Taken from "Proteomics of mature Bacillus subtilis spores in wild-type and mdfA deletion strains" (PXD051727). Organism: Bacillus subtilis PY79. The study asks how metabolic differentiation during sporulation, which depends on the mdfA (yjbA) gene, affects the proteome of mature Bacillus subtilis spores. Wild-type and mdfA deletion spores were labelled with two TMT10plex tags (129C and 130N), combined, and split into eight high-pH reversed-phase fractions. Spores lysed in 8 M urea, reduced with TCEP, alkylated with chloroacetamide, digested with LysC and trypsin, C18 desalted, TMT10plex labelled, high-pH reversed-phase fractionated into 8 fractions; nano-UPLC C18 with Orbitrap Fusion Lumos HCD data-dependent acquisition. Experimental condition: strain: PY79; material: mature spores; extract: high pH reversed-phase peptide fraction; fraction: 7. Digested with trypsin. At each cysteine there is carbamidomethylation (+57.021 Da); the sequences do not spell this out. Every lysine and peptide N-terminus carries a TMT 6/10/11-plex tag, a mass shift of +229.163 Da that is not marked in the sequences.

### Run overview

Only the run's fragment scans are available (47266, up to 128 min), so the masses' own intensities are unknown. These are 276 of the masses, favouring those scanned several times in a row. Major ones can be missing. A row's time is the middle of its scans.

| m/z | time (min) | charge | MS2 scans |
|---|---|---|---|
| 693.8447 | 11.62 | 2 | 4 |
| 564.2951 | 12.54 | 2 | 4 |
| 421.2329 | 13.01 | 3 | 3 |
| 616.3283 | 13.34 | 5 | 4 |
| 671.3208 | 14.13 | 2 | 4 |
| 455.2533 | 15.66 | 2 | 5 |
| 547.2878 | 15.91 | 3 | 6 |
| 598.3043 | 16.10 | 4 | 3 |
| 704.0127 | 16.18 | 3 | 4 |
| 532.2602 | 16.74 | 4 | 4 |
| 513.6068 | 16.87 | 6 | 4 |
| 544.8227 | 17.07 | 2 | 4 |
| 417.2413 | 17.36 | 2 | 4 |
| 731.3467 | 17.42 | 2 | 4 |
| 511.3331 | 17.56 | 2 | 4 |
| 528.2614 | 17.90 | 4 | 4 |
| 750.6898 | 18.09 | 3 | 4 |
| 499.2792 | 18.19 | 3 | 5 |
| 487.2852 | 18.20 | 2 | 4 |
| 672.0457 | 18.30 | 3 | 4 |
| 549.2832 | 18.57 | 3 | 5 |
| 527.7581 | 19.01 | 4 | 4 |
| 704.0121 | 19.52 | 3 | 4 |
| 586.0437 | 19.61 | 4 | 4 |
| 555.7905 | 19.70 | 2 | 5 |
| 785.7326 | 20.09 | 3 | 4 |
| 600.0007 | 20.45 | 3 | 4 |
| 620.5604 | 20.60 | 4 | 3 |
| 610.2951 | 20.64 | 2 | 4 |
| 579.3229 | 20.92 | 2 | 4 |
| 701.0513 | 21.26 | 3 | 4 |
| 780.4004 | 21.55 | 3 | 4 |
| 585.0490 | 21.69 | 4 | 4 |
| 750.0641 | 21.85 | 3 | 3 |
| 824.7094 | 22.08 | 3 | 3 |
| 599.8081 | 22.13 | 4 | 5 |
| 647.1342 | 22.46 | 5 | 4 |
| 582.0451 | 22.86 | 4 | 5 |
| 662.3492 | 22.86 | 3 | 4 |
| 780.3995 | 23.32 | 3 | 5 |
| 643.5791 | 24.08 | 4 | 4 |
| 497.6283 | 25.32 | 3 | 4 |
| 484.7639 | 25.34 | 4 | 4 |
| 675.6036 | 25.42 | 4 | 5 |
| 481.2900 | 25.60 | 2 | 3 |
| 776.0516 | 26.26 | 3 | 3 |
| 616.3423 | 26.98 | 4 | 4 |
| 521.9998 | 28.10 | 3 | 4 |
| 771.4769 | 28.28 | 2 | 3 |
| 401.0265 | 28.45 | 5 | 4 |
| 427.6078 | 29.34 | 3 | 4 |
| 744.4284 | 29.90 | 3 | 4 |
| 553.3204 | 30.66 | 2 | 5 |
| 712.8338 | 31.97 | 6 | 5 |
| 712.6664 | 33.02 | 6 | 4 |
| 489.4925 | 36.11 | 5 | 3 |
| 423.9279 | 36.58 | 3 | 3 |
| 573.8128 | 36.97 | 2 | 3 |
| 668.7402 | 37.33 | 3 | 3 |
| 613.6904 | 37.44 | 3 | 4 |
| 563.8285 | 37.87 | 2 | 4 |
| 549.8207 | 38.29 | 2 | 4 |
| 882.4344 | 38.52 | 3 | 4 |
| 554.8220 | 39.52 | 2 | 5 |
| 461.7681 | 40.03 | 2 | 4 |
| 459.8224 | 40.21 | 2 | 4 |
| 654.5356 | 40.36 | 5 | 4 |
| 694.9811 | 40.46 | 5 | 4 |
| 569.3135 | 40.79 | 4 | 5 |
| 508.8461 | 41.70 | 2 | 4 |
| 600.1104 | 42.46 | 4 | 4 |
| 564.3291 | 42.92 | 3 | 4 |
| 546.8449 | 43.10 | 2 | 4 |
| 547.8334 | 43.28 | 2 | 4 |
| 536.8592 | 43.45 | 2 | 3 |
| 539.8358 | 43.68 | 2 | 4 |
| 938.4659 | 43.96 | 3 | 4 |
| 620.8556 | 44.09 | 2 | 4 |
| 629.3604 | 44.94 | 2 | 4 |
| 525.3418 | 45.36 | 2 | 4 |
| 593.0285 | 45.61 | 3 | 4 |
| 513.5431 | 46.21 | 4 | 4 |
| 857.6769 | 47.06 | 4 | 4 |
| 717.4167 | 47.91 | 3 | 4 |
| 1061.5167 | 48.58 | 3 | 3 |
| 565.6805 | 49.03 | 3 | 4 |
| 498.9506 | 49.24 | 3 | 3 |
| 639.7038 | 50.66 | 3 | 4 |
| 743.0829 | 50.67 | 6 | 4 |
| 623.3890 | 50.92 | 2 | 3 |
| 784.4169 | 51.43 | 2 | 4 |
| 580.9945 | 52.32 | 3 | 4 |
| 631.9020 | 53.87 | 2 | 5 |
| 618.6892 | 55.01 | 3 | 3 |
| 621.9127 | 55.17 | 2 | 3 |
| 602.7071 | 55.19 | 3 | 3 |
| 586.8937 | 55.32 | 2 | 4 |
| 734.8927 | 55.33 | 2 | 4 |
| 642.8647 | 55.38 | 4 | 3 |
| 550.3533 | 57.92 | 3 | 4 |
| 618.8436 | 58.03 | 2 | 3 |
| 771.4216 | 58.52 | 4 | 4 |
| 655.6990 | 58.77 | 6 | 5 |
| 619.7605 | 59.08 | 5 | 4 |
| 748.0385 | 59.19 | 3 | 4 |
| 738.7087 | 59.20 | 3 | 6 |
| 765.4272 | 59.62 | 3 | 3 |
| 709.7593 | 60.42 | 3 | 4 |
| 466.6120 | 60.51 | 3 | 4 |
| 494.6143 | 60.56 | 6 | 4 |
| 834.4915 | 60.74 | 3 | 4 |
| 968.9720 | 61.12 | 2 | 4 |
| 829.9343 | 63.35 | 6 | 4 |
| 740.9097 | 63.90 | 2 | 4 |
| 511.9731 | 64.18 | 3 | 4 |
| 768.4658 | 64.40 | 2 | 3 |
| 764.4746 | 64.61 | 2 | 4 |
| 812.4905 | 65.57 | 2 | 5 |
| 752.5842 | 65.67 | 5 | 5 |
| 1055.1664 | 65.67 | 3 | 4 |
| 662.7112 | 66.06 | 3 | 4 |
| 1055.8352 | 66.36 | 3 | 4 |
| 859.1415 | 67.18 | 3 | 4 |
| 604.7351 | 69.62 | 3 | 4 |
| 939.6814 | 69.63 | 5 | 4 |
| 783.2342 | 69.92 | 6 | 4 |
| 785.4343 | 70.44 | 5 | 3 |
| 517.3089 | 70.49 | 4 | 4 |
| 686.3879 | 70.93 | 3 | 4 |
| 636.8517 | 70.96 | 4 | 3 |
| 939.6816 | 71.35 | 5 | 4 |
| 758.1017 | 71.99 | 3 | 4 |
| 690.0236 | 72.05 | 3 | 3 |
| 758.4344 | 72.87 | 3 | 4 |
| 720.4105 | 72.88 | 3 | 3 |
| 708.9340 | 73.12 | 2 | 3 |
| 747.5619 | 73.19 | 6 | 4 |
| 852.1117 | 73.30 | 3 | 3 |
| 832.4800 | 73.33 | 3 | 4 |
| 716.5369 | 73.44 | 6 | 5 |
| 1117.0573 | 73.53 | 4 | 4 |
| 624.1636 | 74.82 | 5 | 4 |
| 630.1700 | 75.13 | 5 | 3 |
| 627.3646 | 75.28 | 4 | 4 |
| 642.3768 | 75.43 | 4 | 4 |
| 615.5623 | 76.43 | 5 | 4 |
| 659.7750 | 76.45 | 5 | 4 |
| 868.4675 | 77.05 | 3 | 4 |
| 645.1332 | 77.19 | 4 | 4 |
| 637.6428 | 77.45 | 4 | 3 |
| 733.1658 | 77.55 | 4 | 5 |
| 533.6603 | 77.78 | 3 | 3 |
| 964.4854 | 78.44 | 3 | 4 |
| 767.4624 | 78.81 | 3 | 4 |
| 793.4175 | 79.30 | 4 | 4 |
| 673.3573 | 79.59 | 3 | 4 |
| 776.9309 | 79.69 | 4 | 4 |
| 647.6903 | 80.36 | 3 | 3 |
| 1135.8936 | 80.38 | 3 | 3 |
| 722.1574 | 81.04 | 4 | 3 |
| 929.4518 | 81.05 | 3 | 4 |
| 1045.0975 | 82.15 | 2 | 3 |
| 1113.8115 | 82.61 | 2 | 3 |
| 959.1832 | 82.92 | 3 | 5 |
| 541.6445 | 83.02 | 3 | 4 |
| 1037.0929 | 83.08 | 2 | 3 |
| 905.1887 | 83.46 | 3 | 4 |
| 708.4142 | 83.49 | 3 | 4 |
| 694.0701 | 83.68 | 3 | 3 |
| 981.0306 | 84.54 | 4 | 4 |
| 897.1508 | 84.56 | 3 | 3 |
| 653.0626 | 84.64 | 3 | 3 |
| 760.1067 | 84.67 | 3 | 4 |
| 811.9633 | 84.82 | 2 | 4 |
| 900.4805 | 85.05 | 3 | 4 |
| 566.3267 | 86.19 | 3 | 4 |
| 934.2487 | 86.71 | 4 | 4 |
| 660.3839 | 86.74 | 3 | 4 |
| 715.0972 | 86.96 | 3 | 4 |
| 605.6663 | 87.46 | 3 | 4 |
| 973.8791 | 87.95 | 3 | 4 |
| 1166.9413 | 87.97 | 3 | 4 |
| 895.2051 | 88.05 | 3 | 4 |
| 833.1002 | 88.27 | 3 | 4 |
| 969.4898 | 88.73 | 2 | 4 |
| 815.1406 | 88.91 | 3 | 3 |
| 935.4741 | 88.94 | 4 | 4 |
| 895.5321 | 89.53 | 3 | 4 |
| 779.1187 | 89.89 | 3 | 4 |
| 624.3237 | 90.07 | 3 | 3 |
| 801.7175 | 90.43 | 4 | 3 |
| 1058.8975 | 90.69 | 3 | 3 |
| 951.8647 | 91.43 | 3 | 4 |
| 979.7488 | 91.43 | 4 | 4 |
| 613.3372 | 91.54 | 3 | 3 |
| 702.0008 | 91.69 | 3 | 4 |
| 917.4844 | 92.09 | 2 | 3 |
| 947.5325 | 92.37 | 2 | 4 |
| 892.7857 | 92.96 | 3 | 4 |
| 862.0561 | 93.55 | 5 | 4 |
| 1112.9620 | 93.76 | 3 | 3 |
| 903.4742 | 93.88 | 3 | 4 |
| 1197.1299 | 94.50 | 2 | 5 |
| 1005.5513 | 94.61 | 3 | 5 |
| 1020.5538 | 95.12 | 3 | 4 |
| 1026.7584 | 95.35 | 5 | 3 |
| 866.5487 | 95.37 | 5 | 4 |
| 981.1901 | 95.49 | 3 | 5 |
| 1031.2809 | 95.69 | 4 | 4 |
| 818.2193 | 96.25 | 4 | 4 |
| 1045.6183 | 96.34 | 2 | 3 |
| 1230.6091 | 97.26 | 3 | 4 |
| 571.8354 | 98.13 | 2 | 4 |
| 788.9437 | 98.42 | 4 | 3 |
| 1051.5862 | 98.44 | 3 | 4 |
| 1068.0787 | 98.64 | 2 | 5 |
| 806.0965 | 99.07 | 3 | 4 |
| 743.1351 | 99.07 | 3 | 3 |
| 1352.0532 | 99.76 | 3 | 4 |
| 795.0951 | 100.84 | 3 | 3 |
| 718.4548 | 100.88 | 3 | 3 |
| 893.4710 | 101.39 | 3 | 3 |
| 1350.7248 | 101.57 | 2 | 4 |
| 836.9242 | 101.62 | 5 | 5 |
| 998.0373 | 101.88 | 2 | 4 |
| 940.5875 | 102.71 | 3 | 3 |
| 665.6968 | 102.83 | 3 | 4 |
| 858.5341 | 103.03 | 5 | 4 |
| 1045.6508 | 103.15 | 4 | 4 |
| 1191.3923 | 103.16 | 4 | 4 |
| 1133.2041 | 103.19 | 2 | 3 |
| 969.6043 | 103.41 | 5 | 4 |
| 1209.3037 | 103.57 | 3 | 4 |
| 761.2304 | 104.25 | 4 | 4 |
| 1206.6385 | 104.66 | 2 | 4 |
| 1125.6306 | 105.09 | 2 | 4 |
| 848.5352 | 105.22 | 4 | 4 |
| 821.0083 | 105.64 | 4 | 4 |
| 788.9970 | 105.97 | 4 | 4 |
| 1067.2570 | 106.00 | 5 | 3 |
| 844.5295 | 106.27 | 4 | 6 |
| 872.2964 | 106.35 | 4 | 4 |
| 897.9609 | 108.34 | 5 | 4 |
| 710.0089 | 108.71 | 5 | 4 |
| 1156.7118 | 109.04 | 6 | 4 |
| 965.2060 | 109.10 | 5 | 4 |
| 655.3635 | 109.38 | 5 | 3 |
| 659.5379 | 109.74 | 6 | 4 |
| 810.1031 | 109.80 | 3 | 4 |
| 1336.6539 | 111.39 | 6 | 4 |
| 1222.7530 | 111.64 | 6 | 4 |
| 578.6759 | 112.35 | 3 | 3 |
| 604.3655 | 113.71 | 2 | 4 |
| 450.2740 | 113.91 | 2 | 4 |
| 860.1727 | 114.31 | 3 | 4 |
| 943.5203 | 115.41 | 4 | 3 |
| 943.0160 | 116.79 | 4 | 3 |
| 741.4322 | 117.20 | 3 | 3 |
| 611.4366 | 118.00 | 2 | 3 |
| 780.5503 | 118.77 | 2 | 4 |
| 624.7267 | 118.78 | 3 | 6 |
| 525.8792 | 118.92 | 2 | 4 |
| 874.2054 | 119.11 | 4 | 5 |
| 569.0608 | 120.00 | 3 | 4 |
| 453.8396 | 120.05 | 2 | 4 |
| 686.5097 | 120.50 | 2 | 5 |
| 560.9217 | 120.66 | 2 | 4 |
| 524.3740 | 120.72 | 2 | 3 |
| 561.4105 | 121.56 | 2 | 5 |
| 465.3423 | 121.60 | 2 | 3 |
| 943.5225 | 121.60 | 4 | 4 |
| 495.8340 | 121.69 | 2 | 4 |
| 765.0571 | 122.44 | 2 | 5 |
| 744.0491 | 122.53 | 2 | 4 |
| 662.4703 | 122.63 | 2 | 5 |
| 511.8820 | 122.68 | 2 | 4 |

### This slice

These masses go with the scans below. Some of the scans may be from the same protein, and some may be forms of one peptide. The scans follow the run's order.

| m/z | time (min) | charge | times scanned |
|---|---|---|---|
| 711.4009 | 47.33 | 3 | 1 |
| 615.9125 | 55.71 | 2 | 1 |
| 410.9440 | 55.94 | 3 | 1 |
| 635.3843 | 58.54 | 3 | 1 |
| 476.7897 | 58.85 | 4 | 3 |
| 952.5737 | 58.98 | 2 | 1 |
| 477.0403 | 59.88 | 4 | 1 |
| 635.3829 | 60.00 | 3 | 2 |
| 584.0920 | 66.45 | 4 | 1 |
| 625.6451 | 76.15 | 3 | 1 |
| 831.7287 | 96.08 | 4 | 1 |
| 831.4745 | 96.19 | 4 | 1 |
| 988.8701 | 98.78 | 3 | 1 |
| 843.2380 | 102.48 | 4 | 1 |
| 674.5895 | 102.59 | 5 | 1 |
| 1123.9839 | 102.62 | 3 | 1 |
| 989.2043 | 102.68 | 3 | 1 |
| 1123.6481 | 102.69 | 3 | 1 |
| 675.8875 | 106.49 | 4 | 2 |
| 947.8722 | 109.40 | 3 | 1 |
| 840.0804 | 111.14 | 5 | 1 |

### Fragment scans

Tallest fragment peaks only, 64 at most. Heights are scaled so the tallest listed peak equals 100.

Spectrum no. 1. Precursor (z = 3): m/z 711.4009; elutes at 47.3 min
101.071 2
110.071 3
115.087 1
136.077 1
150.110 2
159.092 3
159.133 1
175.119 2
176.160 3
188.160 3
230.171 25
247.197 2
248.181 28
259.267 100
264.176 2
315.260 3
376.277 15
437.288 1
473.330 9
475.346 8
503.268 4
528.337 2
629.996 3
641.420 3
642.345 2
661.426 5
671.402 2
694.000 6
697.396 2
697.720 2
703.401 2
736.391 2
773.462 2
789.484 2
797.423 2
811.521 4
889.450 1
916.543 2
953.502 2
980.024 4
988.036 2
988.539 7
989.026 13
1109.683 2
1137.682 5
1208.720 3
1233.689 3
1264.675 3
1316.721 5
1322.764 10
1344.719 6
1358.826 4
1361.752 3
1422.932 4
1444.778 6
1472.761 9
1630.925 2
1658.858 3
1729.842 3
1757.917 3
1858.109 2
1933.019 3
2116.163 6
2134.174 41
Candidate peptides:
1. TGDRPGITTSQQWVK [very likely, 90%]
From: Ribosome biogenesis GTPase A (rbgA, O31743)
Identified fragments: 101.071 is immonium Q; 159.092 is immonium W; 230.171 is cleaved tag; 376.277 is y1; 475.346 is y2; 503.268 is b3; 642.345 is b4-NH3; 661.426 is y3; 736.391 is b12²⁺; 789.484 is y4

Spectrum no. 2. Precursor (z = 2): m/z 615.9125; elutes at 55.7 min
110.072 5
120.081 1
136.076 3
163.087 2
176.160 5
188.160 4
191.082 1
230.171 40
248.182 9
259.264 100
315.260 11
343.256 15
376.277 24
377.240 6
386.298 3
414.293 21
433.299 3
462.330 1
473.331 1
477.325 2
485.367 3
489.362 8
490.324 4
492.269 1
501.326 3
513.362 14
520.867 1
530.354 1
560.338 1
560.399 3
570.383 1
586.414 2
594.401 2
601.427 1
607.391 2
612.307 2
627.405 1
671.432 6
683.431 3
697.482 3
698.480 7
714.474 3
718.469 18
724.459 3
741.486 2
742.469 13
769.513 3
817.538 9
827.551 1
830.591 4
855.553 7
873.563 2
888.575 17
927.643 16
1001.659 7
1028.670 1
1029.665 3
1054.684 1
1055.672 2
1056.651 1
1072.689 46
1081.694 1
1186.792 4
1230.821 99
Candidate peptides:
1. LAVTGAIK [very likely, 95%]
From: Ribosome biogenesis GTPase A (rbgA, O31743)
Identified fragments: 230.171 is cleaved tag; 315.260 is a1; 343.256 is b1; 376.277 is y1; 386.298 is a2; 414.293 is b2; 485.367 is a3; 489.362 is y2; 513.362 is b3; 560.399 is y3; 671.432 is b5; 714.474 is a6; 718.469 is y5; 724.459 is b6-H2O; 742.469 is b6; 817.538 is y6; 855.553 is b7; 888.575 is y7; 1230.821 is parent

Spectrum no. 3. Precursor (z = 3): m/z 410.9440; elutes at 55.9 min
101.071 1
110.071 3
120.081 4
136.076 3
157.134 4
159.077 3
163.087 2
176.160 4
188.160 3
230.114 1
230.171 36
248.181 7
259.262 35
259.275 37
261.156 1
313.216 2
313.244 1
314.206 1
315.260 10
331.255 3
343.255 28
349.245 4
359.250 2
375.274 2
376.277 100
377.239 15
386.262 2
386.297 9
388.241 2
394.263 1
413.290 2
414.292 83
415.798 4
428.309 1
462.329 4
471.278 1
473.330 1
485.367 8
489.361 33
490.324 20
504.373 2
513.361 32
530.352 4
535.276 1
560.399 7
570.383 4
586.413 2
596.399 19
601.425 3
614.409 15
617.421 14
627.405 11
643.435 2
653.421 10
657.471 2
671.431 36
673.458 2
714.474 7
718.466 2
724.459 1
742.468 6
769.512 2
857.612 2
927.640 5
Same neutral mass as scan 2, at another charge and at about the same time. The peaks in common include scan 2's b2, b3, b5, b6, y1, y2, y3 and y5.
Candidate peptides:
1. LAVTGAIK [near certain, 99%]
From: Ribosome biogenesis GTPase A (rbgA, O31743)
Identified fragments: 159.077 is int(TG); 230.114 is int(TGA); 230.171 is cleaved tag; 315.260 is a1; 343.255 is b1; 359.250 is y1-NH3; 376.277 is y1; 386.297 is a2; 414.292 is b2; 485.367 is a3; 489.361 is y2; 513.361 is b3; 560.399 is y3; 586.413 is a4; 596.399 is b4-H2O; 614.409 is b4; 617.421 is y4; 643.435 is a5; 653.421 is b5-H2O; 671.431 is b5; 714.474 is a6; 718.466 is y5; 724.459 is b6-H2O; 742.468 is b6

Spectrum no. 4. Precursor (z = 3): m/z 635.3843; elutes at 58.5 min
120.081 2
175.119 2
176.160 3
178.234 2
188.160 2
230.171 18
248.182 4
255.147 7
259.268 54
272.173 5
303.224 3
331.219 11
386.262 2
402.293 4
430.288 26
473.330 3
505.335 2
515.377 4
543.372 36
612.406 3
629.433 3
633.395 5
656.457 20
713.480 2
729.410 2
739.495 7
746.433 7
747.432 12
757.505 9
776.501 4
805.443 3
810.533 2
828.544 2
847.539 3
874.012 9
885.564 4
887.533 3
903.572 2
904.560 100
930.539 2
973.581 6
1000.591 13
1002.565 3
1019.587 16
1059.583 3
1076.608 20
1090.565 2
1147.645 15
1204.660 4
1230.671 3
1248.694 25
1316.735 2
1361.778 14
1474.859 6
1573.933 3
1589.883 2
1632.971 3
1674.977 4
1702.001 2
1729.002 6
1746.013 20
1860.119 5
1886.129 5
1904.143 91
Candidate peptides:
1. TVIITAGN[Deamidated]GAFKPR [near certain, 99%]
From: Ferredoxin--NADP reductase 2 (yumC, O05268)
Identified fragments: 120.081 is immonium F; 175.119 is y1; 230.171 is cleaved tag; 255.147 is y2-NH3; 272.173 is y2; 303.224 is a1; 331.219 is b1; 402.293 is a2; 430.288 is b2; 505.335 is int(FK); 515.377 is a3; 543.372 is b3; 612.406 is y3-NH3; 629.433 is y3; 633.395 is int(GAFK); 656.457 is b4; 739.495 is b5-H2O; 757.505 is b5; 776.501 is y4; 810.533 is b6-H2O; 828.544 is b6; 847.539 is y5; 885.564 is b7; 887.533 is y6-NH3; 904.560 is y6; 1000.591 is b8; 1002.565 is y7-NH3; 1019.587 is y7; 1059.583 is y8-NH3; 1076.608 is y8; 1147.645 is y9; 1248.694 is y10; 1361.778 is y11; 1474.859 is y12; 1573.933 is y13; 1632.971 is b12; 1904.143 is parent

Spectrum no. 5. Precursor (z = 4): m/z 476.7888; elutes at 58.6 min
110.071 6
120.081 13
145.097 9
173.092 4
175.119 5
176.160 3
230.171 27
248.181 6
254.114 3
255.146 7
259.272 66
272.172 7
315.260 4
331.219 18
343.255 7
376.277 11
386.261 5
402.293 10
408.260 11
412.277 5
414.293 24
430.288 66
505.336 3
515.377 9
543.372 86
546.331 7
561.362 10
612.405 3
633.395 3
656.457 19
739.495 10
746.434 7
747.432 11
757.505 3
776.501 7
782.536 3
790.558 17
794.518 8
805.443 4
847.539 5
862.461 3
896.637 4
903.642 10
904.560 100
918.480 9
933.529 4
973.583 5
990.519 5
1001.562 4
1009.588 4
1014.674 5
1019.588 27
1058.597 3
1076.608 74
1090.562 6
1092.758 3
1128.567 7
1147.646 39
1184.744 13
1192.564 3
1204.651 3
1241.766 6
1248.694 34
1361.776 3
The same neutral mass as scan 4, in a different charge state and at about the same time. Recurring here: that scan's y4, y5, y6, y7, y8, y9, y10 and y11.
Candidate peptides:
1. TVIITAGN[Deamidated]GAFKPR [near certain, 99%]
From: Ferredoxin--NADP reductase 2 (yumC, O05268)
Identified fragments: 120.081 is immonium F; 145.097 is int(TA-CO); 173.092 is int(TA); 175.119 is y1; 230.171 is cleaved tag; 255.146 is y2-NH3; 272.172 is y2; 331.219 is b1; 402.293 is a2; 412.277 is b2-H2O; 430.288 is b2; 505.336 is int(FK); 515.377 is a3; 543.372 is b3; 612.405 is y3-NH3; 633.395 is int(GAFK); 656.457 is b4; 739.495 is b5-H2O; 757.505 is b5; 776.501 is y4; 847.539 is y5; 904.560 is y6; 1019.588 is y7; 1076.608 is y8; 1147.646 is y9; 1248.694 is y10; 1361.776 is y11

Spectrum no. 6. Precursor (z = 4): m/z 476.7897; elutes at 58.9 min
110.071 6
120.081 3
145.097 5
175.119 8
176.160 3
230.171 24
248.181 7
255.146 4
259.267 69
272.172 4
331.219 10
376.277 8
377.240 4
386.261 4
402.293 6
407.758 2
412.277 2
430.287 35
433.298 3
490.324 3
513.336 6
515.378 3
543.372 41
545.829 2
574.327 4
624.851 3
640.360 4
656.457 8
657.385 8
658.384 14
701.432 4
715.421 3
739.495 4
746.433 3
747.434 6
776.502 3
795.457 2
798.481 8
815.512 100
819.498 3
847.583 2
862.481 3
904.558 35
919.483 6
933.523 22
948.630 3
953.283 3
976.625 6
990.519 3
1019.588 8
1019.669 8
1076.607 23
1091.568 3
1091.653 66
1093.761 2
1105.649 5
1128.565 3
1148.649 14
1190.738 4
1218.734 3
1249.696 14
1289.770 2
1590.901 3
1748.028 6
Same neutral mass as scan 4, at another charge and at about the same time. Shared peaks include that scan's b3, b4, y1, y2, y4, y6, y7 and y8.
Candidate peptides:
1. TVIITAGN[Deamidated]GAFKPR [near certain, 99%]
From: Ferredoxin--NADP reductase 2 (yumC, O05268)
Identified fragments: 120.081 is immonium F; 175.119 is y1; 230.171 is cleaved tag; 255.146 is y2-NH3; 272.172 is y2; 331.219 is b1; 402.293 is a2; 412.277 is b2-H2O; 430.287 is b2; 515.378 is a3; 543.372 is b3; 574.327 is y9²⁺; 624.851 is y10²⁺; 656.457 is b4; 739.495 is b5-H2O; 776.502 is y4; 904.558 is y6; 1019.588 is y7; 1076.607 is y8

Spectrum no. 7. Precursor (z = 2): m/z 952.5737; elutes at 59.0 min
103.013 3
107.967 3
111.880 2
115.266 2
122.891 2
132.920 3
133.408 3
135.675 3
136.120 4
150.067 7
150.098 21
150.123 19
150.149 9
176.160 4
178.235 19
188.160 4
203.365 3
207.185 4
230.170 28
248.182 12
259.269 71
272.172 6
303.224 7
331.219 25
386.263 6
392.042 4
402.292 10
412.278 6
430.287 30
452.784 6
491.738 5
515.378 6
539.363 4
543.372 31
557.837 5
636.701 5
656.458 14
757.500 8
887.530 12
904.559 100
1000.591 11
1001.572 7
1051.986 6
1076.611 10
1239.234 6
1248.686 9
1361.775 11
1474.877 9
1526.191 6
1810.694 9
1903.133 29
Same neutral mass as scan 4, at another charge and at about the same time. The peaks in common include that scan's b5, b8, y2, y6, y8, y10, y11 and y12.
Candidate peptides:
1. TVIITAGN[Deamidated]GAFKPR [near certain, 99%]
From: Ferredoxin--NADP reductase 2 (yumC, O05268)
Identified fragments: 230.170 is cleaved tag; 272.172 is y2; 303.224 is a1; 331.219 is b1; 402.292 is a2; 412.278 is b2-H2O; 430.287 is b2; 515.378 is a3; 543.372 is b3; 656.458 is b4; 757.500 is b5; 887.530 is y6-NH3; 904.559 is y6; 1000.591 is b8; 1076.611 is y8; 1248.686 is y10; 1361.775 is y11; 1474.877 is y12

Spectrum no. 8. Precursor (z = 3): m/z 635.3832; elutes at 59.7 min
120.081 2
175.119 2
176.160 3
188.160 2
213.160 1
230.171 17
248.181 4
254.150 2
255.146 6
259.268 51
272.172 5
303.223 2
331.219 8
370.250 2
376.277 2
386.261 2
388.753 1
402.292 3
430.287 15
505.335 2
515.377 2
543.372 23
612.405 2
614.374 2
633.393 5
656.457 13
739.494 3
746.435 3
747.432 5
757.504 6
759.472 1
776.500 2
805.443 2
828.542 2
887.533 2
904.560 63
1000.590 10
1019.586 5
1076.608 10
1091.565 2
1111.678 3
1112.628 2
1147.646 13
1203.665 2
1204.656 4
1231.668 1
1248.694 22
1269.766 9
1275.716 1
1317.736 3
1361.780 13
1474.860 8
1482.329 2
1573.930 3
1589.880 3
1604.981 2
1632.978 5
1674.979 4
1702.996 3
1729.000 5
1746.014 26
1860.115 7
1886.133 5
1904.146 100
Same neutral mass as scan 5, at another charge. Shared peaks include that scan's y2, y4, y6, y7, y8, y9, y10 and y11.
Candidate peptides:
1. TVIITAGN[Deamidated]GAFKPR [near certain, 99%]
From: Ferredoxin--NADP reductase 2 (yumC, O05268)
Identified fragments: 120.081 is immonium F; 175.119 is y1; 213.160 is int(VI); 230.171 is cleaved tag; 255.146 is y2-NH3; 272.172 is y2; 303.223 is a1; 331.219 is b1; 388.753 is y4²⁺; 402.292 is a2; 430.287 is b2; 505.335 is int(FK); 515.377 is a3; 543.372 is b3; 612.405 is y3-NH3; 633.393 is int(GAFK); 656.457 is b4; 739.494 is b5-H2O; 757.504 is b5; 759.472 is y4-NH3; 776.500 is y4; 828.542 is b6; 887.533 is y6-NH3; 904.560 is y6; 1000.590 is b8; 1019.586 is y7; 1076.608 is y8; 1147.646 is y9; 1231.668 is y10-NH3; 1248.694 is y10; 1275.716 is b11; 1361.780 is y11; 1474.860 is y12; 1573.930 is y13; 1604.981 is a12; 1632.978 is b12; 1904.146 is parent

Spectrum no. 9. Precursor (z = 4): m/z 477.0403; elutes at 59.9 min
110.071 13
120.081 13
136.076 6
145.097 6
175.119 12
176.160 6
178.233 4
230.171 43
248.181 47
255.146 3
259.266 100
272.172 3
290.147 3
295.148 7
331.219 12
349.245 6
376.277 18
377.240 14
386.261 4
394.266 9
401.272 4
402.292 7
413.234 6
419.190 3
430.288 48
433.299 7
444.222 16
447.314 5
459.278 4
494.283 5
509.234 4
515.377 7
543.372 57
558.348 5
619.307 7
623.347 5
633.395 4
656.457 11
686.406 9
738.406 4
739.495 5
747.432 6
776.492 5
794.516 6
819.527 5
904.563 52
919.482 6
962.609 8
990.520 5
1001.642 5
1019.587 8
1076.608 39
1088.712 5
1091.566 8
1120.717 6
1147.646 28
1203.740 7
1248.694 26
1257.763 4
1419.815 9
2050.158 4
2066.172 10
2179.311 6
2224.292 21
Candidate peptides:
1. TVIITAGN[Deamidated]GAFKPR isolated at M+1 [very likely, 90%]
From: Ferredoxin--NADP reductase 2 (yumC, O05268)
Identified fragments: 120.081 is immonium F; 175.119 is y1; 230.171 is cleaved tag; 255.146 is y2-NH3; 272.172 is y2; 331.219 is b1; 402.292 is a2; 430.288 is b2; 515.377 is a3; 543.372 is b3; 633.395 is int(GAFK); 656.457 is b4; 739.495 is b5-H2O; 904.563 is y6; 1019.587 is y7; 1076.608 is y8; 1147.646 is y9; 1248.694 is y10

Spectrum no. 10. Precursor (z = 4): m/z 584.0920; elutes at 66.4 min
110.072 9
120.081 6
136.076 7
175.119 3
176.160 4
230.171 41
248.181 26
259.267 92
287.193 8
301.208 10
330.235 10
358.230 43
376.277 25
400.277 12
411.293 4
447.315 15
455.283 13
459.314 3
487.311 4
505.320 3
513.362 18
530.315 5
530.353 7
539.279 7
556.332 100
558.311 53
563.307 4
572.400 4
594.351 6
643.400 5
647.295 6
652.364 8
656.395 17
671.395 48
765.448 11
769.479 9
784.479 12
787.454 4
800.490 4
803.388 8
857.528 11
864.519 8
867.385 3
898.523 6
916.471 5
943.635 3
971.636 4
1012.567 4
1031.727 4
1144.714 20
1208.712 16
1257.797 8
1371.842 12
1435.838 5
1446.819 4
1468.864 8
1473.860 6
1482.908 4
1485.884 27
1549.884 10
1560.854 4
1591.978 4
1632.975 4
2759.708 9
Candidate peptides:
1. AQELINNLKEQM[Oxidation]AK [near certain, 99%]
From: Ferredoxin--NADP reductase 2 (yumC, O05268)
Identified fragments: 230.171 is cleaved tag; 301.208 is b1; 376.277 is y1; 447.315 is y2; 530.315 is a3; 530.353 is y3-CH4SO; 558.311 is b3; 594.351 is y3; 643.400 is a4; 671.395 is b4; 784.479 is b5; 787.454 is y5-CH4SO; 898.523 is b6; 1012.567 is b7; 1144.714 is y6-CH4SO; 1208.712 is y6; 1257.797 is y7-CH4SO; 1371.842 is y8-CH4SO; 1435.838 is y8; 1482.908 is b9; 1485.884 is y9-CH4SO; 1549.884 is y9

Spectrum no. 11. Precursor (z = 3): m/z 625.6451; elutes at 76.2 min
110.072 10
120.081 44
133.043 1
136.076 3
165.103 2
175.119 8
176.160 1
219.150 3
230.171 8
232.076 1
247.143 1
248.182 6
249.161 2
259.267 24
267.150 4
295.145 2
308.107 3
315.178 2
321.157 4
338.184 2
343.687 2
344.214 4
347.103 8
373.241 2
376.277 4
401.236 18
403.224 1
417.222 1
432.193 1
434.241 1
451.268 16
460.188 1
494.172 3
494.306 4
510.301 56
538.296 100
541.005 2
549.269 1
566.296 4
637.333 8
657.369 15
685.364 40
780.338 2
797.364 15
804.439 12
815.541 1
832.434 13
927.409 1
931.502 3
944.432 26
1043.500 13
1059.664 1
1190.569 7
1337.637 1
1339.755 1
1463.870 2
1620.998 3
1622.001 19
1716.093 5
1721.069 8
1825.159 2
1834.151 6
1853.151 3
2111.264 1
Candidate peptides:
1. NGHFFVFCADLYR [near certain, 99%]
From: FMN reductase (NADPH) (nfrA1, P39605)
Identified fragments: 110.072 is immonium H; 120.081 is immonium F; 133.043 is immonium C(cam); 136.076 is immonium Y; 175.119 is y1; 219.150 is int(FV-CO); 230.171 is cleaved tag; 232.076 is int(CA); 247.143 is int(FV); 267.150 is int(FF-CO); 295.145 is int(FF); 308.107 is int(FC); 321.157 is y2-NH3; 338.184 is y2; 344.214 is b1; 347.103 is int(CAD); 373.241 is a2; 401.236 is b2; 434.241 is y3-NH3; 451.268 is y3; 460.188 is int(CADL); 494.172 is int(FCAD); 510.301 is a3; 538.296 is b3; 549.269 is y4-NH3; 566.296 is y4; 637.333 is y5; 657.369 is a4; 685.364 is b4; 780.338 is y6-NH3; 797.364 is y6; 804.439 is a5; 832.434 is b5; 927.409 is y7-NH3; 931.502 is b6; 944.432 is y7; 1043.500 is y8; 1190.569 is y9; 1337.637 is y10

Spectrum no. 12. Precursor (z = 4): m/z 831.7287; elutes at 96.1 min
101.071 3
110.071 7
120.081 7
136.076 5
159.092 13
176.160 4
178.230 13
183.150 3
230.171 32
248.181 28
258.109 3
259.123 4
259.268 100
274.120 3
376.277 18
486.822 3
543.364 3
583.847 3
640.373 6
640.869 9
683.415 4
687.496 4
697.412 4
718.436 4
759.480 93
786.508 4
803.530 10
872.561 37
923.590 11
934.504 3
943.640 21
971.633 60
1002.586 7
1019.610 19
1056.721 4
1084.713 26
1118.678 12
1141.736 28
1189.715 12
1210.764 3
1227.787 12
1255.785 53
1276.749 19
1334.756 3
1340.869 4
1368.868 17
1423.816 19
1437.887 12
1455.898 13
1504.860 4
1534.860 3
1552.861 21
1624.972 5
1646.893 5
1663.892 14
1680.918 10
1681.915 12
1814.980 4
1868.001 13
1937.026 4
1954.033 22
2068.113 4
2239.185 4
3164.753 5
Candidate peptides:
1. KGDIVIGNLSWQEFSAVSESALRK isolated at M+2 [near certain, 98%]
From: Putative NADP-dependent oxidoreductase YfmJ (yfmJ, O34812)
Identified fragments: 101.071 is immonium Q; 120.081 is immonium F; 159.092 is immonium W; 230.171 is cleaved tag; 258.109 is int(QE); 274.120 is int(SW); 376.277 is y1; 759.480 is b3; 786.508 is y5-NH3; 803.530 is y5; 872.561 is b4; 943.640 is a5; 971.633 is b5; 1002.586 is y7-NH3; 1019.610 is y7; 1056.721 is a6; 1084.713 is b6; 1118.678 is y8; 1141.736 is b7; 1189.715 is y9; 1227.787 is a8; 1255.785 is b8; 1276.749 is y10; 1340.869 is a9; 1368.868 is b9; 1423.816 is y11; 1437.887 is b10-H2O; 1455.898 is b10; 1534.860 is y12-H2O; 1552.861 is y12; 1663.892 is y13-NH3; 1680.918 is y13; 1681.915 is y13 isotope; 1954.033 is y15

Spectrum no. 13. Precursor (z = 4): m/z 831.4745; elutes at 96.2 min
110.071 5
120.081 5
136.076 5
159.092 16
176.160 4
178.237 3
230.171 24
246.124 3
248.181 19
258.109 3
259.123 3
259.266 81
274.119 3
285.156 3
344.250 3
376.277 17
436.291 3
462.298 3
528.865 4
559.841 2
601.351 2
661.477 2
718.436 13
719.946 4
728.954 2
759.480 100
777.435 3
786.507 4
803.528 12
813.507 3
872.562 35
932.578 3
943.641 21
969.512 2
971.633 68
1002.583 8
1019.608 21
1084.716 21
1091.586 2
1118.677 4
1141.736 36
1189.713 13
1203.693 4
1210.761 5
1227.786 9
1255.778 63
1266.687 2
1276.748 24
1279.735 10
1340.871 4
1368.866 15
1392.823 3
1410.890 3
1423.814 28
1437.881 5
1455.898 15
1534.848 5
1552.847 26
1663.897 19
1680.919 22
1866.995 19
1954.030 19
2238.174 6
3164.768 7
Candidate peptides:
1. KGDIVIGNLSWQEFSAVSESALRK isolated at M+1 [near certain, 99%]
From: Putative NADP-dependent oxidoreductase YfmJ (yfmJ, O34812)
Identified fragments: 120.081 is immonium F; 159.092 is immonium W; 230.171 is cleaved tag; 246.124 is int(SW-CO); 258.109 is int(QE); 274.119 is int(SW); 285.156 is int(IGN); 376.277 is y1; 559.841 is y8²⁺; 719.946 is b10-NH3²⁺; 759.480 is b3; 786.507 is y5-NH3; 803.528 is y5; 872.562 is b4; 932.578 is y6; 943.641 is a5; 971.633 is b5; 1002.583 is y7-NH3; 1019.608 is y7; 1084.716 is b6; 1118.677 is y8; 1141.736 is b7; 1189.713 is y9; 1227.786 is a8; 1255.778 is b8; 1276.748 is y10; 1340.871 is a9; 1368.866 is b9; 1423.814 is y11; 1437.881 is b10-H2O; 1455.898 is b10; 1534.848 is y12-H2O; 1552.847 is y12; 1663.897 is y13-NH3; 1680.919 is y13; 1866.995 is y14; 1954.030 is y15; 2238.174 is y18

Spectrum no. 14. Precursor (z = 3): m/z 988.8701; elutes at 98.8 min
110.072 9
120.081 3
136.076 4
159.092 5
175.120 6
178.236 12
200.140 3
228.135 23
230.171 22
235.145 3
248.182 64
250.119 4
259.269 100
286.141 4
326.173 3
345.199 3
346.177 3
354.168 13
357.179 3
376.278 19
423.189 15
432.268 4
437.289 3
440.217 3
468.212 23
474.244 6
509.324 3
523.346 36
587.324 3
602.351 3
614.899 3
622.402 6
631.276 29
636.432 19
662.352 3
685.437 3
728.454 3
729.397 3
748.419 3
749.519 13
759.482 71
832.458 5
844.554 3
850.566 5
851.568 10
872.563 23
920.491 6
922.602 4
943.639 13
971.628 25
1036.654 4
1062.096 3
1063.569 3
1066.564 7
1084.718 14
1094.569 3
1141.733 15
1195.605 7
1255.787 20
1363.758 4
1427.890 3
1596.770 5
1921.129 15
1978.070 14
Candidate peptides:
1. KGDIVIGNLSWQEFSAVSESALR [very likely, 90%]
From: Putative NADP-dependent oxidoreductase YfmJ (yfmJ, O34812)
Identified fragments: 120.081 is immonium F; 159.092 is immonium W; 175.120 is y1; 230.171 is cleaved tag; 286.141 is int(GDI); 662.352 is y6; 728.454 is b10²⁺; 759.482 is b3; 832.458 is y8; 872.563 is b4; 943.639 is a5; 971.628 is b5; 1066.564 is y10; 1084.718 is b6; 1094.569 is y20-H2O²⁺; 1141.733 is b7; 1195.605 is y11; 1255.787 is b8; 1596.770 is y14

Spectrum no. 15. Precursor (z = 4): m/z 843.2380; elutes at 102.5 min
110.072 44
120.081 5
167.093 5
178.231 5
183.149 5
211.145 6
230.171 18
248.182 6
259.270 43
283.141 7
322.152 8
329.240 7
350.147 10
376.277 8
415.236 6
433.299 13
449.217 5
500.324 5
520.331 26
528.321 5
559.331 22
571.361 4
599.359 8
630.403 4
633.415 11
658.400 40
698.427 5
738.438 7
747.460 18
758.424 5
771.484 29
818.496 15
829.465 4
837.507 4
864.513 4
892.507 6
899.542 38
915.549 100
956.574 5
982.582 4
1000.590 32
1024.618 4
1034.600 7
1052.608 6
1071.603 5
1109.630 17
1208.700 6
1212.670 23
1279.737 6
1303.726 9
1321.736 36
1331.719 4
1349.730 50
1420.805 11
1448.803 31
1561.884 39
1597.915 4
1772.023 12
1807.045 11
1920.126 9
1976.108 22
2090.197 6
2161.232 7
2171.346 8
Candidate peptides:
1. VTEVLQTPDHVLPLFGLAVGHPANLSGK isolated at M+2 [near certain, 99%]
From: FMN reductase (NADPH) (nfrA1, P39605)
Identified fragments: 110.072 is immonium H; 120.081 is immonium F; 183.149 is int(LP-CO); 211.145 is int(LP); 230.171 is cleaved tag; 283.141 is int(PAN); 329.240 is b1; 350.147 is int(PDH); 376.277 is y1; 415.236 is int(PLFG); 433.299 is y2; 449.217 is int(PDHV); 520.331 is y3; 528.321 is int(PLFGL); 559.331 is b3; 599.359 is int(PLFGLA); 630.403 is a4; 633.415 is y4; 658.400 is b4; 747.460 is y5; 771.484 is b5; 818.496 is y6; 899.542 is b6; 915.549 is y7; 982.582 is b7-H2O; 1000.590 is b7; 1034.600 is y8-H2O; 1052.608 is y8; 1109.630 is y9; 1208.700 is y10; 1212.670 is b9; 1279.737 is y11; 1321.736 is a10; 1331.719 is b10-H2O; 1349.730 is b10; 1420.805 is a11; 1448.803 is b11; 1561.884 is b12; 1772.023 is b14; 1807.045 is y16; 1920.126 is y17; 1976.108 is b16

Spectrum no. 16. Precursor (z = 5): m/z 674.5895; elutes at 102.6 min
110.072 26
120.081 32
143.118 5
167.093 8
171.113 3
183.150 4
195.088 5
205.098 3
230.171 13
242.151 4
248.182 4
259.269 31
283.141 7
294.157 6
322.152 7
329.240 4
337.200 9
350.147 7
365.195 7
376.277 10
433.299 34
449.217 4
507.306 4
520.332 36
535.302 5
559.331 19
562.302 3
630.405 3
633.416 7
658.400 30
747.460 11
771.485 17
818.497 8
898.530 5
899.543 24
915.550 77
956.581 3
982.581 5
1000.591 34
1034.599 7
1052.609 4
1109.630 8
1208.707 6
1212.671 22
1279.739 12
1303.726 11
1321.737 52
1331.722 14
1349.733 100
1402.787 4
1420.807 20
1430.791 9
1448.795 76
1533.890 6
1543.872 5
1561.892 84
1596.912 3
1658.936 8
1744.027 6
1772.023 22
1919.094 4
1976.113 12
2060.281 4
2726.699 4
Candidate peptides:
1. VTEVLQTPDHVLPLFGLAVGHPANLSGK isolated at M+1 [near certain, 99%]
From: FMN reductase (NADPH) (nfrA1, P39605)
Identified fragments: 110.072 is immonium H; 120.081 is immonium F; 143.118 is int(GL-CO); 167.093 is int(GH-CO); 171.113 is int(GL); 195.088 is int(GH); 205.098 is int(FG); 230.171 is cleaved tag; 242.151 is int(LQ); 283.141 is int(PAN); 294.157 is int(VGH); 329.240 is b1; 350.147 is int(PDH); 365.195 is int(AVGH); 376.277 is y1; 433.299 is y2; 449.217 is int(PDHV); 520.332 is y3; 559.331 is b3; 562.302 is int(PDHVL); 630.405 is a4; 633.416 is y4; 658.400 is b4; 747.460 is y5; 771.485 is b5; 818.497 is y6; 898.530 is y7-NH3; 899.543 is b6; 915.550 is y7; 982.581 is b7-H2O; 1000.591 is b7; 1034.599 is y8-H2O; 1052.609 is y8; 1109.630 is y9; 1208.707 is y10; 1212.671 is b9; 1279.739 is y11; 1321.737 is a10; 1331.722 is b10-H2O; 1349.733 is b10; 1420.807 is a11; 1430.791 is b11-H2O; 1448.795 is b11; 1533.890 is a12; 1543.872 is b12-H2O; 1561.892 is b12; 1596.912 is y14; 1658.936 is b13; 1744.027 is a14; 1772.023 is b14; 1919.094 is b15; 1976.113 is b16

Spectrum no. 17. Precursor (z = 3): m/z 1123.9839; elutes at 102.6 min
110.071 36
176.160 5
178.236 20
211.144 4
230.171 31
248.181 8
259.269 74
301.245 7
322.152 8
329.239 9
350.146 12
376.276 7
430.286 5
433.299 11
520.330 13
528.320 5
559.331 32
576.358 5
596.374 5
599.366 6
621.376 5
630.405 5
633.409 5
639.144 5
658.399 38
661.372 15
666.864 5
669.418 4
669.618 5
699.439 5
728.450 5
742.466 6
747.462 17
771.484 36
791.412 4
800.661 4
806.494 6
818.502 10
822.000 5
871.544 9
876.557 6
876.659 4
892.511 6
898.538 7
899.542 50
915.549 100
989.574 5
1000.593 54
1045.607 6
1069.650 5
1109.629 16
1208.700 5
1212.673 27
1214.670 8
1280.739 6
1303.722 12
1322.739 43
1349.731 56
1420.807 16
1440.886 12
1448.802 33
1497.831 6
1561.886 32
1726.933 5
Candidate peptides:
1. VTEVLQTPDHVLPLFGLAVGHPANLSGK isolated at M+2 [near certain, 99%]
From: FMN reductase (NADPH) (nfrA1, P39605)
Identified fragments: 110.071 is immonium H; 211.144 is int(LP); 230.171 is cleaved tag; 301.245 is a1; 329.239 is b1; 350.146 is int(PDH); 376.276 is y1; 430.286 is b2; 433.299 is y2; 520.330 is y3; 528.320 is int(PLFGL); 559.331 is b3; 630.405 is a4; 633.409 is y4; 658.399 is b4; 747.462 is y5; 771.484 is b5; 818.502 is y6; 871.544 is a6; 899.542 is b6; 915.549 is y7; 1000.593 is b7; 1109.629 is y9; 1208.700 is y10; 1212.673 is b9; 1349.731 is b10; 1420.807 is a11; 1448.802 is b11; 1561.886 is b12

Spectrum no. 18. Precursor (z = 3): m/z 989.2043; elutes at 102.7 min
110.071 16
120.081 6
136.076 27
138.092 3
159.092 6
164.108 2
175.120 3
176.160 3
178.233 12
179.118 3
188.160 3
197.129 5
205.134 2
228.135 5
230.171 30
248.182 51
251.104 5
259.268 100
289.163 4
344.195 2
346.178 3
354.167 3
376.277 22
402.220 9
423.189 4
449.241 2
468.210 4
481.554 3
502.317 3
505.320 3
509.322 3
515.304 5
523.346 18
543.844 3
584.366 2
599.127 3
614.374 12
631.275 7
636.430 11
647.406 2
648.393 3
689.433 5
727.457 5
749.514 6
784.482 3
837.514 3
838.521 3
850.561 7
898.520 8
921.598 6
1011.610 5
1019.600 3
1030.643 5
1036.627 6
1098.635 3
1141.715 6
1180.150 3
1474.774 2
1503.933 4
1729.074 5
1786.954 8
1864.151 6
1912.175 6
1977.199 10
Candidate peptides:
1. GDIVIGNLSWQ[Deamidated]EFSAVSESALRK [likely, 65%]
2. GDIVIGNLSWQEFSAVSESALRK isolated at M+1 [long shot, 25%]
A deamidated peptide is hard to tell from a heavier isotope of the unmodified one.
From: Putative NADP-dependent oxidoreductase YfmJ (yfmJ, O34812)
Identified fragments (first sequence): 120.081 is immonium F; 159.092 is immonium W; 230.171 is cleaved tag; 376.277 is y1; 402.220 is b2; 515.304 is b3; 614.374 is b4; 727.457 is b5; 784.482 is b6; 898.520 is b7; 1011.610 is b8; 1019.600 is y7; 1098.635 is b9

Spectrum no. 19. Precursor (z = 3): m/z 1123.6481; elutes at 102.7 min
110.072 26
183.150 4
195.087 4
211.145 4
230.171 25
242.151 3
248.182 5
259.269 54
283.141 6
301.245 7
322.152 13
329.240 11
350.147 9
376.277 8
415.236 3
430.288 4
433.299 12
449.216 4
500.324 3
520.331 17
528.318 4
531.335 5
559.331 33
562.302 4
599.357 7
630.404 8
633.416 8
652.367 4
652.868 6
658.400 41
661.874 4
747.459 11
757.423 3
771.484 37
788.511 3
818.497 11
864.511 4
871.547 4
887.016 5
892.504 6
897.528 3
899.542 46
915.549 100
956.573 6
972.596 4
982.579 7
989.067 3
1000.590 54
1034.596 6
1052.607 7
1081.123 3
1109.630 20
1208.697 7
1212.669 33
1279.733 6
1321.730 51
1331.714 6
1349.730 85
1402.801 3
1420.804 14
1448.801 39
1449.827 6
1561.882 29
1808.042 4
Candidate peptides:
1. VTEVLQTPDHVLPLFGLAVGHPANLSGK isolated at M+1 [near certain, 99%]
From: FMN reductase (NADPH) (nfrA1, P39605)
Identified fragments: 110.072 is immonium H; 183.150 is int(LP-CO); 195.087 is int(GH); 211.145 is int(LP); 230.171 is cleaved tag; 242.151 is int(LQ); 283.141 is int(PAN); 301.245 is a1; 329.240 is b1; 350.147 is int(PDH); 376.277 is y1; 415.236 is int(PLFG); 430.288 is b2; 433.299 is y2; 449.216 is int(PDHV); 520.331 is y3; 528.318 is int(PLFGL); 531.335 is a3; 559.331 is b3; 562.302 is int(PDHVL); 599.357 is int(PLFGLA); 630.404 is a4; 633.416 is y4; 658.400 is b4; 747.459 is y5; 771.484 is b5; 818.497 is y6; 871.547 is a6; 899.542 is b6; 915.549 is y7; 972.596 is a7; 982.579 is b7-H2O; 1000.590 is b7; 1034.596 is y8-H2O; 1052.607 is y8; 1109.630 is y9; 1208.697 is y10; 1212.669 is b9; 1279.733 is y11; 1321.730 is a10; 1331.714 is b10-H2O; 1349.730 is b10; 1420.804 is a11; 1448.801 is b11; 1561.882 is b12

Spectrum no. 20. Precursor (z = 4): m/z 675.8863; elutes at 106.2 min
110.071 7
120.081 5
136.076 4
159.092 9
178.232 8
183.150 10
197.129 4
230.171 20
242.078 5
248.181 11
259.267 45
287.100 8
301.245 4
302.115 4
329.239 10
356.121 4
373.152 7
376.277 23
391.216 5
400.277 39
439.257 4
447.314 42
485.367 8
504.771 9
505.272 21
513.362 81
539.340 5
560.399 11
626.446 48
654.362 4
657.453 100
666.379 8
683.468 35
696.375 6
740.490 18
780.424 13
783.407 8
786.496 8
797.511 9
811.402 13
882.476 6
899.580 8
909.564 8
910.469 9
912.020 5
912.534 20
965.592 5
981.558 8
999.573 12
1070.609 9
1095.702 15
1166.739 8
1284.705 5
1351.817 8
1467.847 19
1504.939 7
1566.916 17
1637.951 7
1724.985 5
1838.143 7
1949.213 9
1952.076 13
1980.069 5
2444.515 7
Candidate peptides:
1. VAILGGGDSAVDWALM[Oxidation]LEPIAK [very likely, 90%]
From: Ferredoxin--NADP reductase 2 (yumC, O05268)
Identified fragments: 159.092 is immonium W; 230.171 is cleaved tag; 287.100 is int(GGGD); 301.245 is a1; 302.115 is int(DW); 329.239 is b1; 373.152 is int(DWA); 376.277 is y1; 400.277 is b2; 447.314 is y2; 485.367 is a3; 513.362 is b3; 560.399 is y3; 626.446 is b4; 657.453 is y4; 683.468 is b5; 740.490 is b6; 786.496 is y5; 797.511 is b7; 899.580 is y6; 912.534 is b8; 981.558 is b9-H2O; 999.573 is b9; 1070.609 is b10; 1095.702 is y8-CH4SO; 1166.739 is y9-CH4SO; 1284.705 is b12; 1467.847 is y11-CH4SO; 1566.916 is y12-CH4SO; 1637.951 is y13-CH4SO; 1724.985 is y14-CH4SO; 1980.069 is b18-CH4SO

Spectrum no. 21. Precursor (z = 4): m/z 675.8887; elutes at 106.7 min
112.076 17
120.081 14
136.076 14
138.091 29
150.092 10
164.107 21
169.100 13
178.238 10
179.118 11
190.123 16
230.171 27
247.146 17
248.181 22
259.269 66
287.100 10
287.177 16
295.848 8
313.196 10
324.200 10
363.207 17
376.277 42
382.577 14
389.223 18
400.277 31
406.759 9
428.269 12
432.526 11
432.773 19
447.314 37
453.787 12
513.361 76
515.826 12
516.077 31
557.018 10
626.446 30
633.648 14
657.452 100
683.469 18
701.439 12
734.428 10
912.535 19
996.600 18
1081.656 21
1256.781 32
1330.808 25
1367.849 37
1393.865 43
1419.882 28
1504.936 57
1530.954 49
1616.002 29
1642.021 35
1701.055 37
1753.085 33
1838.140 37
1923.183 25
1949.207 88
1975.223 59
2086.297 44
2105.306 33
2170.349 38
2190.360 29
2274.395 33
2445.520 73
The same precursor as scan 20. Shared peaks include scan 20's b2, b3, b4, b5, b8, y1, y2 and y4.
Candidate peptides:
1. VAILGGGDSAVDWALM[Oxidation]LEPIAK [likely, 80%]
2. VAILGGGDSAVDW[Oxidation]ALMLEPIAK [long shot, 10%]
Positional isomers that this scan does not fully resolve.
From: Ferredoxin--NADP reductase 2 (yumC, O05268)
Identified fragments (first sequence): 230.171 is cleaved tag; 376.277 is y1; 400.277 is b2; 447.314 is y2; 513.361 is b3; 626.446 is b4; 657.452 is y4; 683.469 is b5; 912.535 is b8

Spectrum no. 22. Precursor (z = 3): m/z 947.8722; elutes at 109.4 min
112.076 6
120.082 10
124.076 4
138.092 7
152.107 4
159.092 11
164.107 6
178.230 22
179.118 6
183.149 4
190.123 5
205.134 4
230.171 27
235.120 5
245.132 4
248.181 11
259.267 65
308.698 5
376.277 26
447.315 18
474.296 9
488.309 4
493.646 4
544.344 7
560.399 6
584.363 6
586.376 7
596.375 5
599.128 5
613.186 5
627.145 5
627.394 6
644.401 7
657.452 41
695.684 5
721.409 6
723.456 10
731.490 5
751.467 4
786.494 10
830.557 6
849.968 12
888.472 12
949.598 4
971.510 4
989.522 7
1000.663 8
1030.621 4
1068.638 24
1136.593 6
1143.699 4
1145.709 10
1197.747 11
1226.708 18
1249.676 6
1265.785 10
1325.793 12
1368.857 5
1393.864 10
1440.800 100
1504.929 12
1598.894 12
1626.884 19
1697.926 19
Candidate peptides:
1. RVAILGGGDSAVDWALMLEPIAK isolated at M+1 [near certain, 99%]
From: Ferredoxin--NADP reductase 2 (yumC, O05268)
Identified fragments: 159.092 is immonium W; 230.171 is cleaved tag; 245.132 is int(LM); 376.277 is y1; 447.315 is y2; 560.399 is y3; 657.452 is y4; 786.494 is y5; 1030.621 is y7; 1068.638 is b9; 1143.699 is y8; 1226.708 is b11; 1440.800 is b13; 1598.894 is a14; 1626.884 is b14; 1697.926 is b15

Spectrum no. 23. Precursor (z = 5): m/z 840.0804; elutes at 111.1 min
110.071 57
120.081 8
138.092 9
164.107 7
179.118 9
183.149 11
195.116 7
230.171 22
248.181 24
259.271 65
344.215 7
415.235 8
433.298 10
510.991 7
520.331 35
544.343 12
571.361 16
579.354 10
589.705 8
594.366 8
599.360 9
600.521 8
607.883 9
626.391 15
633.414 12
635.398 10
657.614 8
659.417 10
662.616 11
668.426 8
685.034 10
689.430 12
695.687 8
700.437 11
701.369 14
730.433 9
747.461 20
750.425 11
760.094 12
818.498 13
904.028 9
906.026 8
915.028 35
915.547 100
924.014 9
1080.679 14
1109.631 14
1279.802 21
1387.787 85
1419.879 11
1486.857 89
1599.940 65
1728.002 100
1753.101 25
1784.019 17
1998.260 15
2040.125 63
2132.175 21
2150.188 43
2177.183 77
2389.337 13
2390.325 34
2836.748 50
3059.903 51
Candidate peptides:
1. NELDKVTEVLQTPDHVLPLFGLAVGHPANLSGK [near certain, 99%]
From: FMN reductase (NADPH) (nfrA1, P39605)
Identified fragments: 110.071 is immonium H; 120.081 is immonium F; 230.171 is cleaved tag; 344.215 is b1; 415.235 is int(PLFG); 433.298 is y2; 520.331 is y3; 579.354 is b6²⁺; 599.360 is int(PLFGLA); 633.414 is y4; 701.369 is b4; 730.433 is y5-NH3; 747.461 is y5; 818.498 is y6; 904.028 is y16²⁺; 906.026 is b12-H2O²⁺; 915.028 is b12²⁺; 915.547 is y7; 1109.631 is y9; 1387.787 is b8; 1486.857 is b9; 1599.940 is b10; 1728.002 is b11; 2390.325 is b17

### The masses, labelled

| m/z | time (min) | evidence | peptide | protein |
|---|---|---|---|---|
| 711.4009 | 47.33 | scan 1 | TGDRPGITTSQQWVK | rbgA |
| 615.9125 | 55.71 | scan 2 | LAVTGAIK | rbgA |
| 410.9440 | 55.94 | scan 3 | LAVTGAIK | rbgA |
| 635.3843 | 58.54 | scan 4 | TVIITAGN[Deamidated]GAFKPR | yumC |
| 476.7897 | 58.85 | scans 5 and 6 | TVIITAGN[Deamidated]GAFKPR | yumC |
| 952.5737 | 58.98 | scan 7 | TVIITAGN[Deamidated]GAFKPR | yumC |
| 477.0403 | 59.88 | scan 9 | TVIITAGN[Deamidated]GAFKPR isolated at M+1 | yumC |
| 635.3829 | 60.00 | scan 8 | TVIITAGN[Deamidated]GAFKPR | yumC |
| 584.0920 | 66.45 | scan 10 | AQELINNLKEQM[Oxidation]AK | yumC |
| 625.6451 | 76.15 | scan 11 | NGHFFVFCADLYR | nfrA1 |
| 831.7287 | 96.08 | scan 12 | KGDIVIGNLSWQEFSAVSESALRK isolated at M+2 | yfmJ |
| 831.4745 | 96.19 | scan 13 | KGDIVIGNLSWQEFSAVSESALRK isolated at M+1 | yfmJ |
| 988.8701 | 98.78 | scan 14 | KGDIVIGNLSWQEFSAVSESALR | yfmJ |
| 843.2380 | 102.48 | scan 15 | VTEVLQTPDHVLPLFGLAVGHPANLSGK isolated at M+2 | nfrA1 |
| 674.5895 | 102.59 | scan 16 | VTEVLQTPDHVLPLFGLAVGHPANLSGK isolated at M+1 | nfrA1 |
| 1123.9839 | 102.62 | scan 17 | VTEVLQTPDHVLPLFGLAVGHPANLSGK isolated at M+2 | nfrA1 |
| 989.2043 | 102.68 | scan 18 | GDIVIGNLSWQ[Deamidated]EFSAVSESALRK (uncertain) | yfmJ |
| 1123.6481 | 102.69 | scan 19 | VTEVLQTPDHVLPLFGLAVGHPANLSGK isolated at M+1 | nfrA1 |
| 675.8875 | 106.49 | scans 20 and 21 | VAILGGGDSAVDWALM[Oxidation]LEPIAK | yumC |
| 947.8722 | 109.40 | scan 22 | RVAILGGGDSAVDWALMLEPIAK isolated at M+1 | yumC |
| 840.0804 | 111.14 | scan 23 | NELDKVTEVLQTPDHVLPLFGLAVGHPANLSGK | nfrA1 |

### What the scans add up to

- Scans 1, 2 and 3: 2 peptides of Ribosome biogenesis GTPase A (rbgA, O31743). These scans cover residues 148-162 and 189-196 of its 282 residues.
- Scans 4, 5, 6, 7, 8, 9, 10, 20, 21 and 22: 4 peptides of Ferredoxin--NADP reductase 2 (yumC, O05268). These scans cover residues 66-79, 114-127 and 156-178 of its 332 residues.
- Scans 11, 15, 16, 17, 19 and 23: 3 peptides of FMN reductase (NADPH) (nfrA1, P39605). These scans cover residues 73-85 and 140-172 of its 249 residues.
- Scans 12, 13, 14 and 18: 3 peptides of Putative NADP-dependent oxidoreductase YfmJ (yfmJ, O34812). These scans cover residues 88-111 of its 339 residues.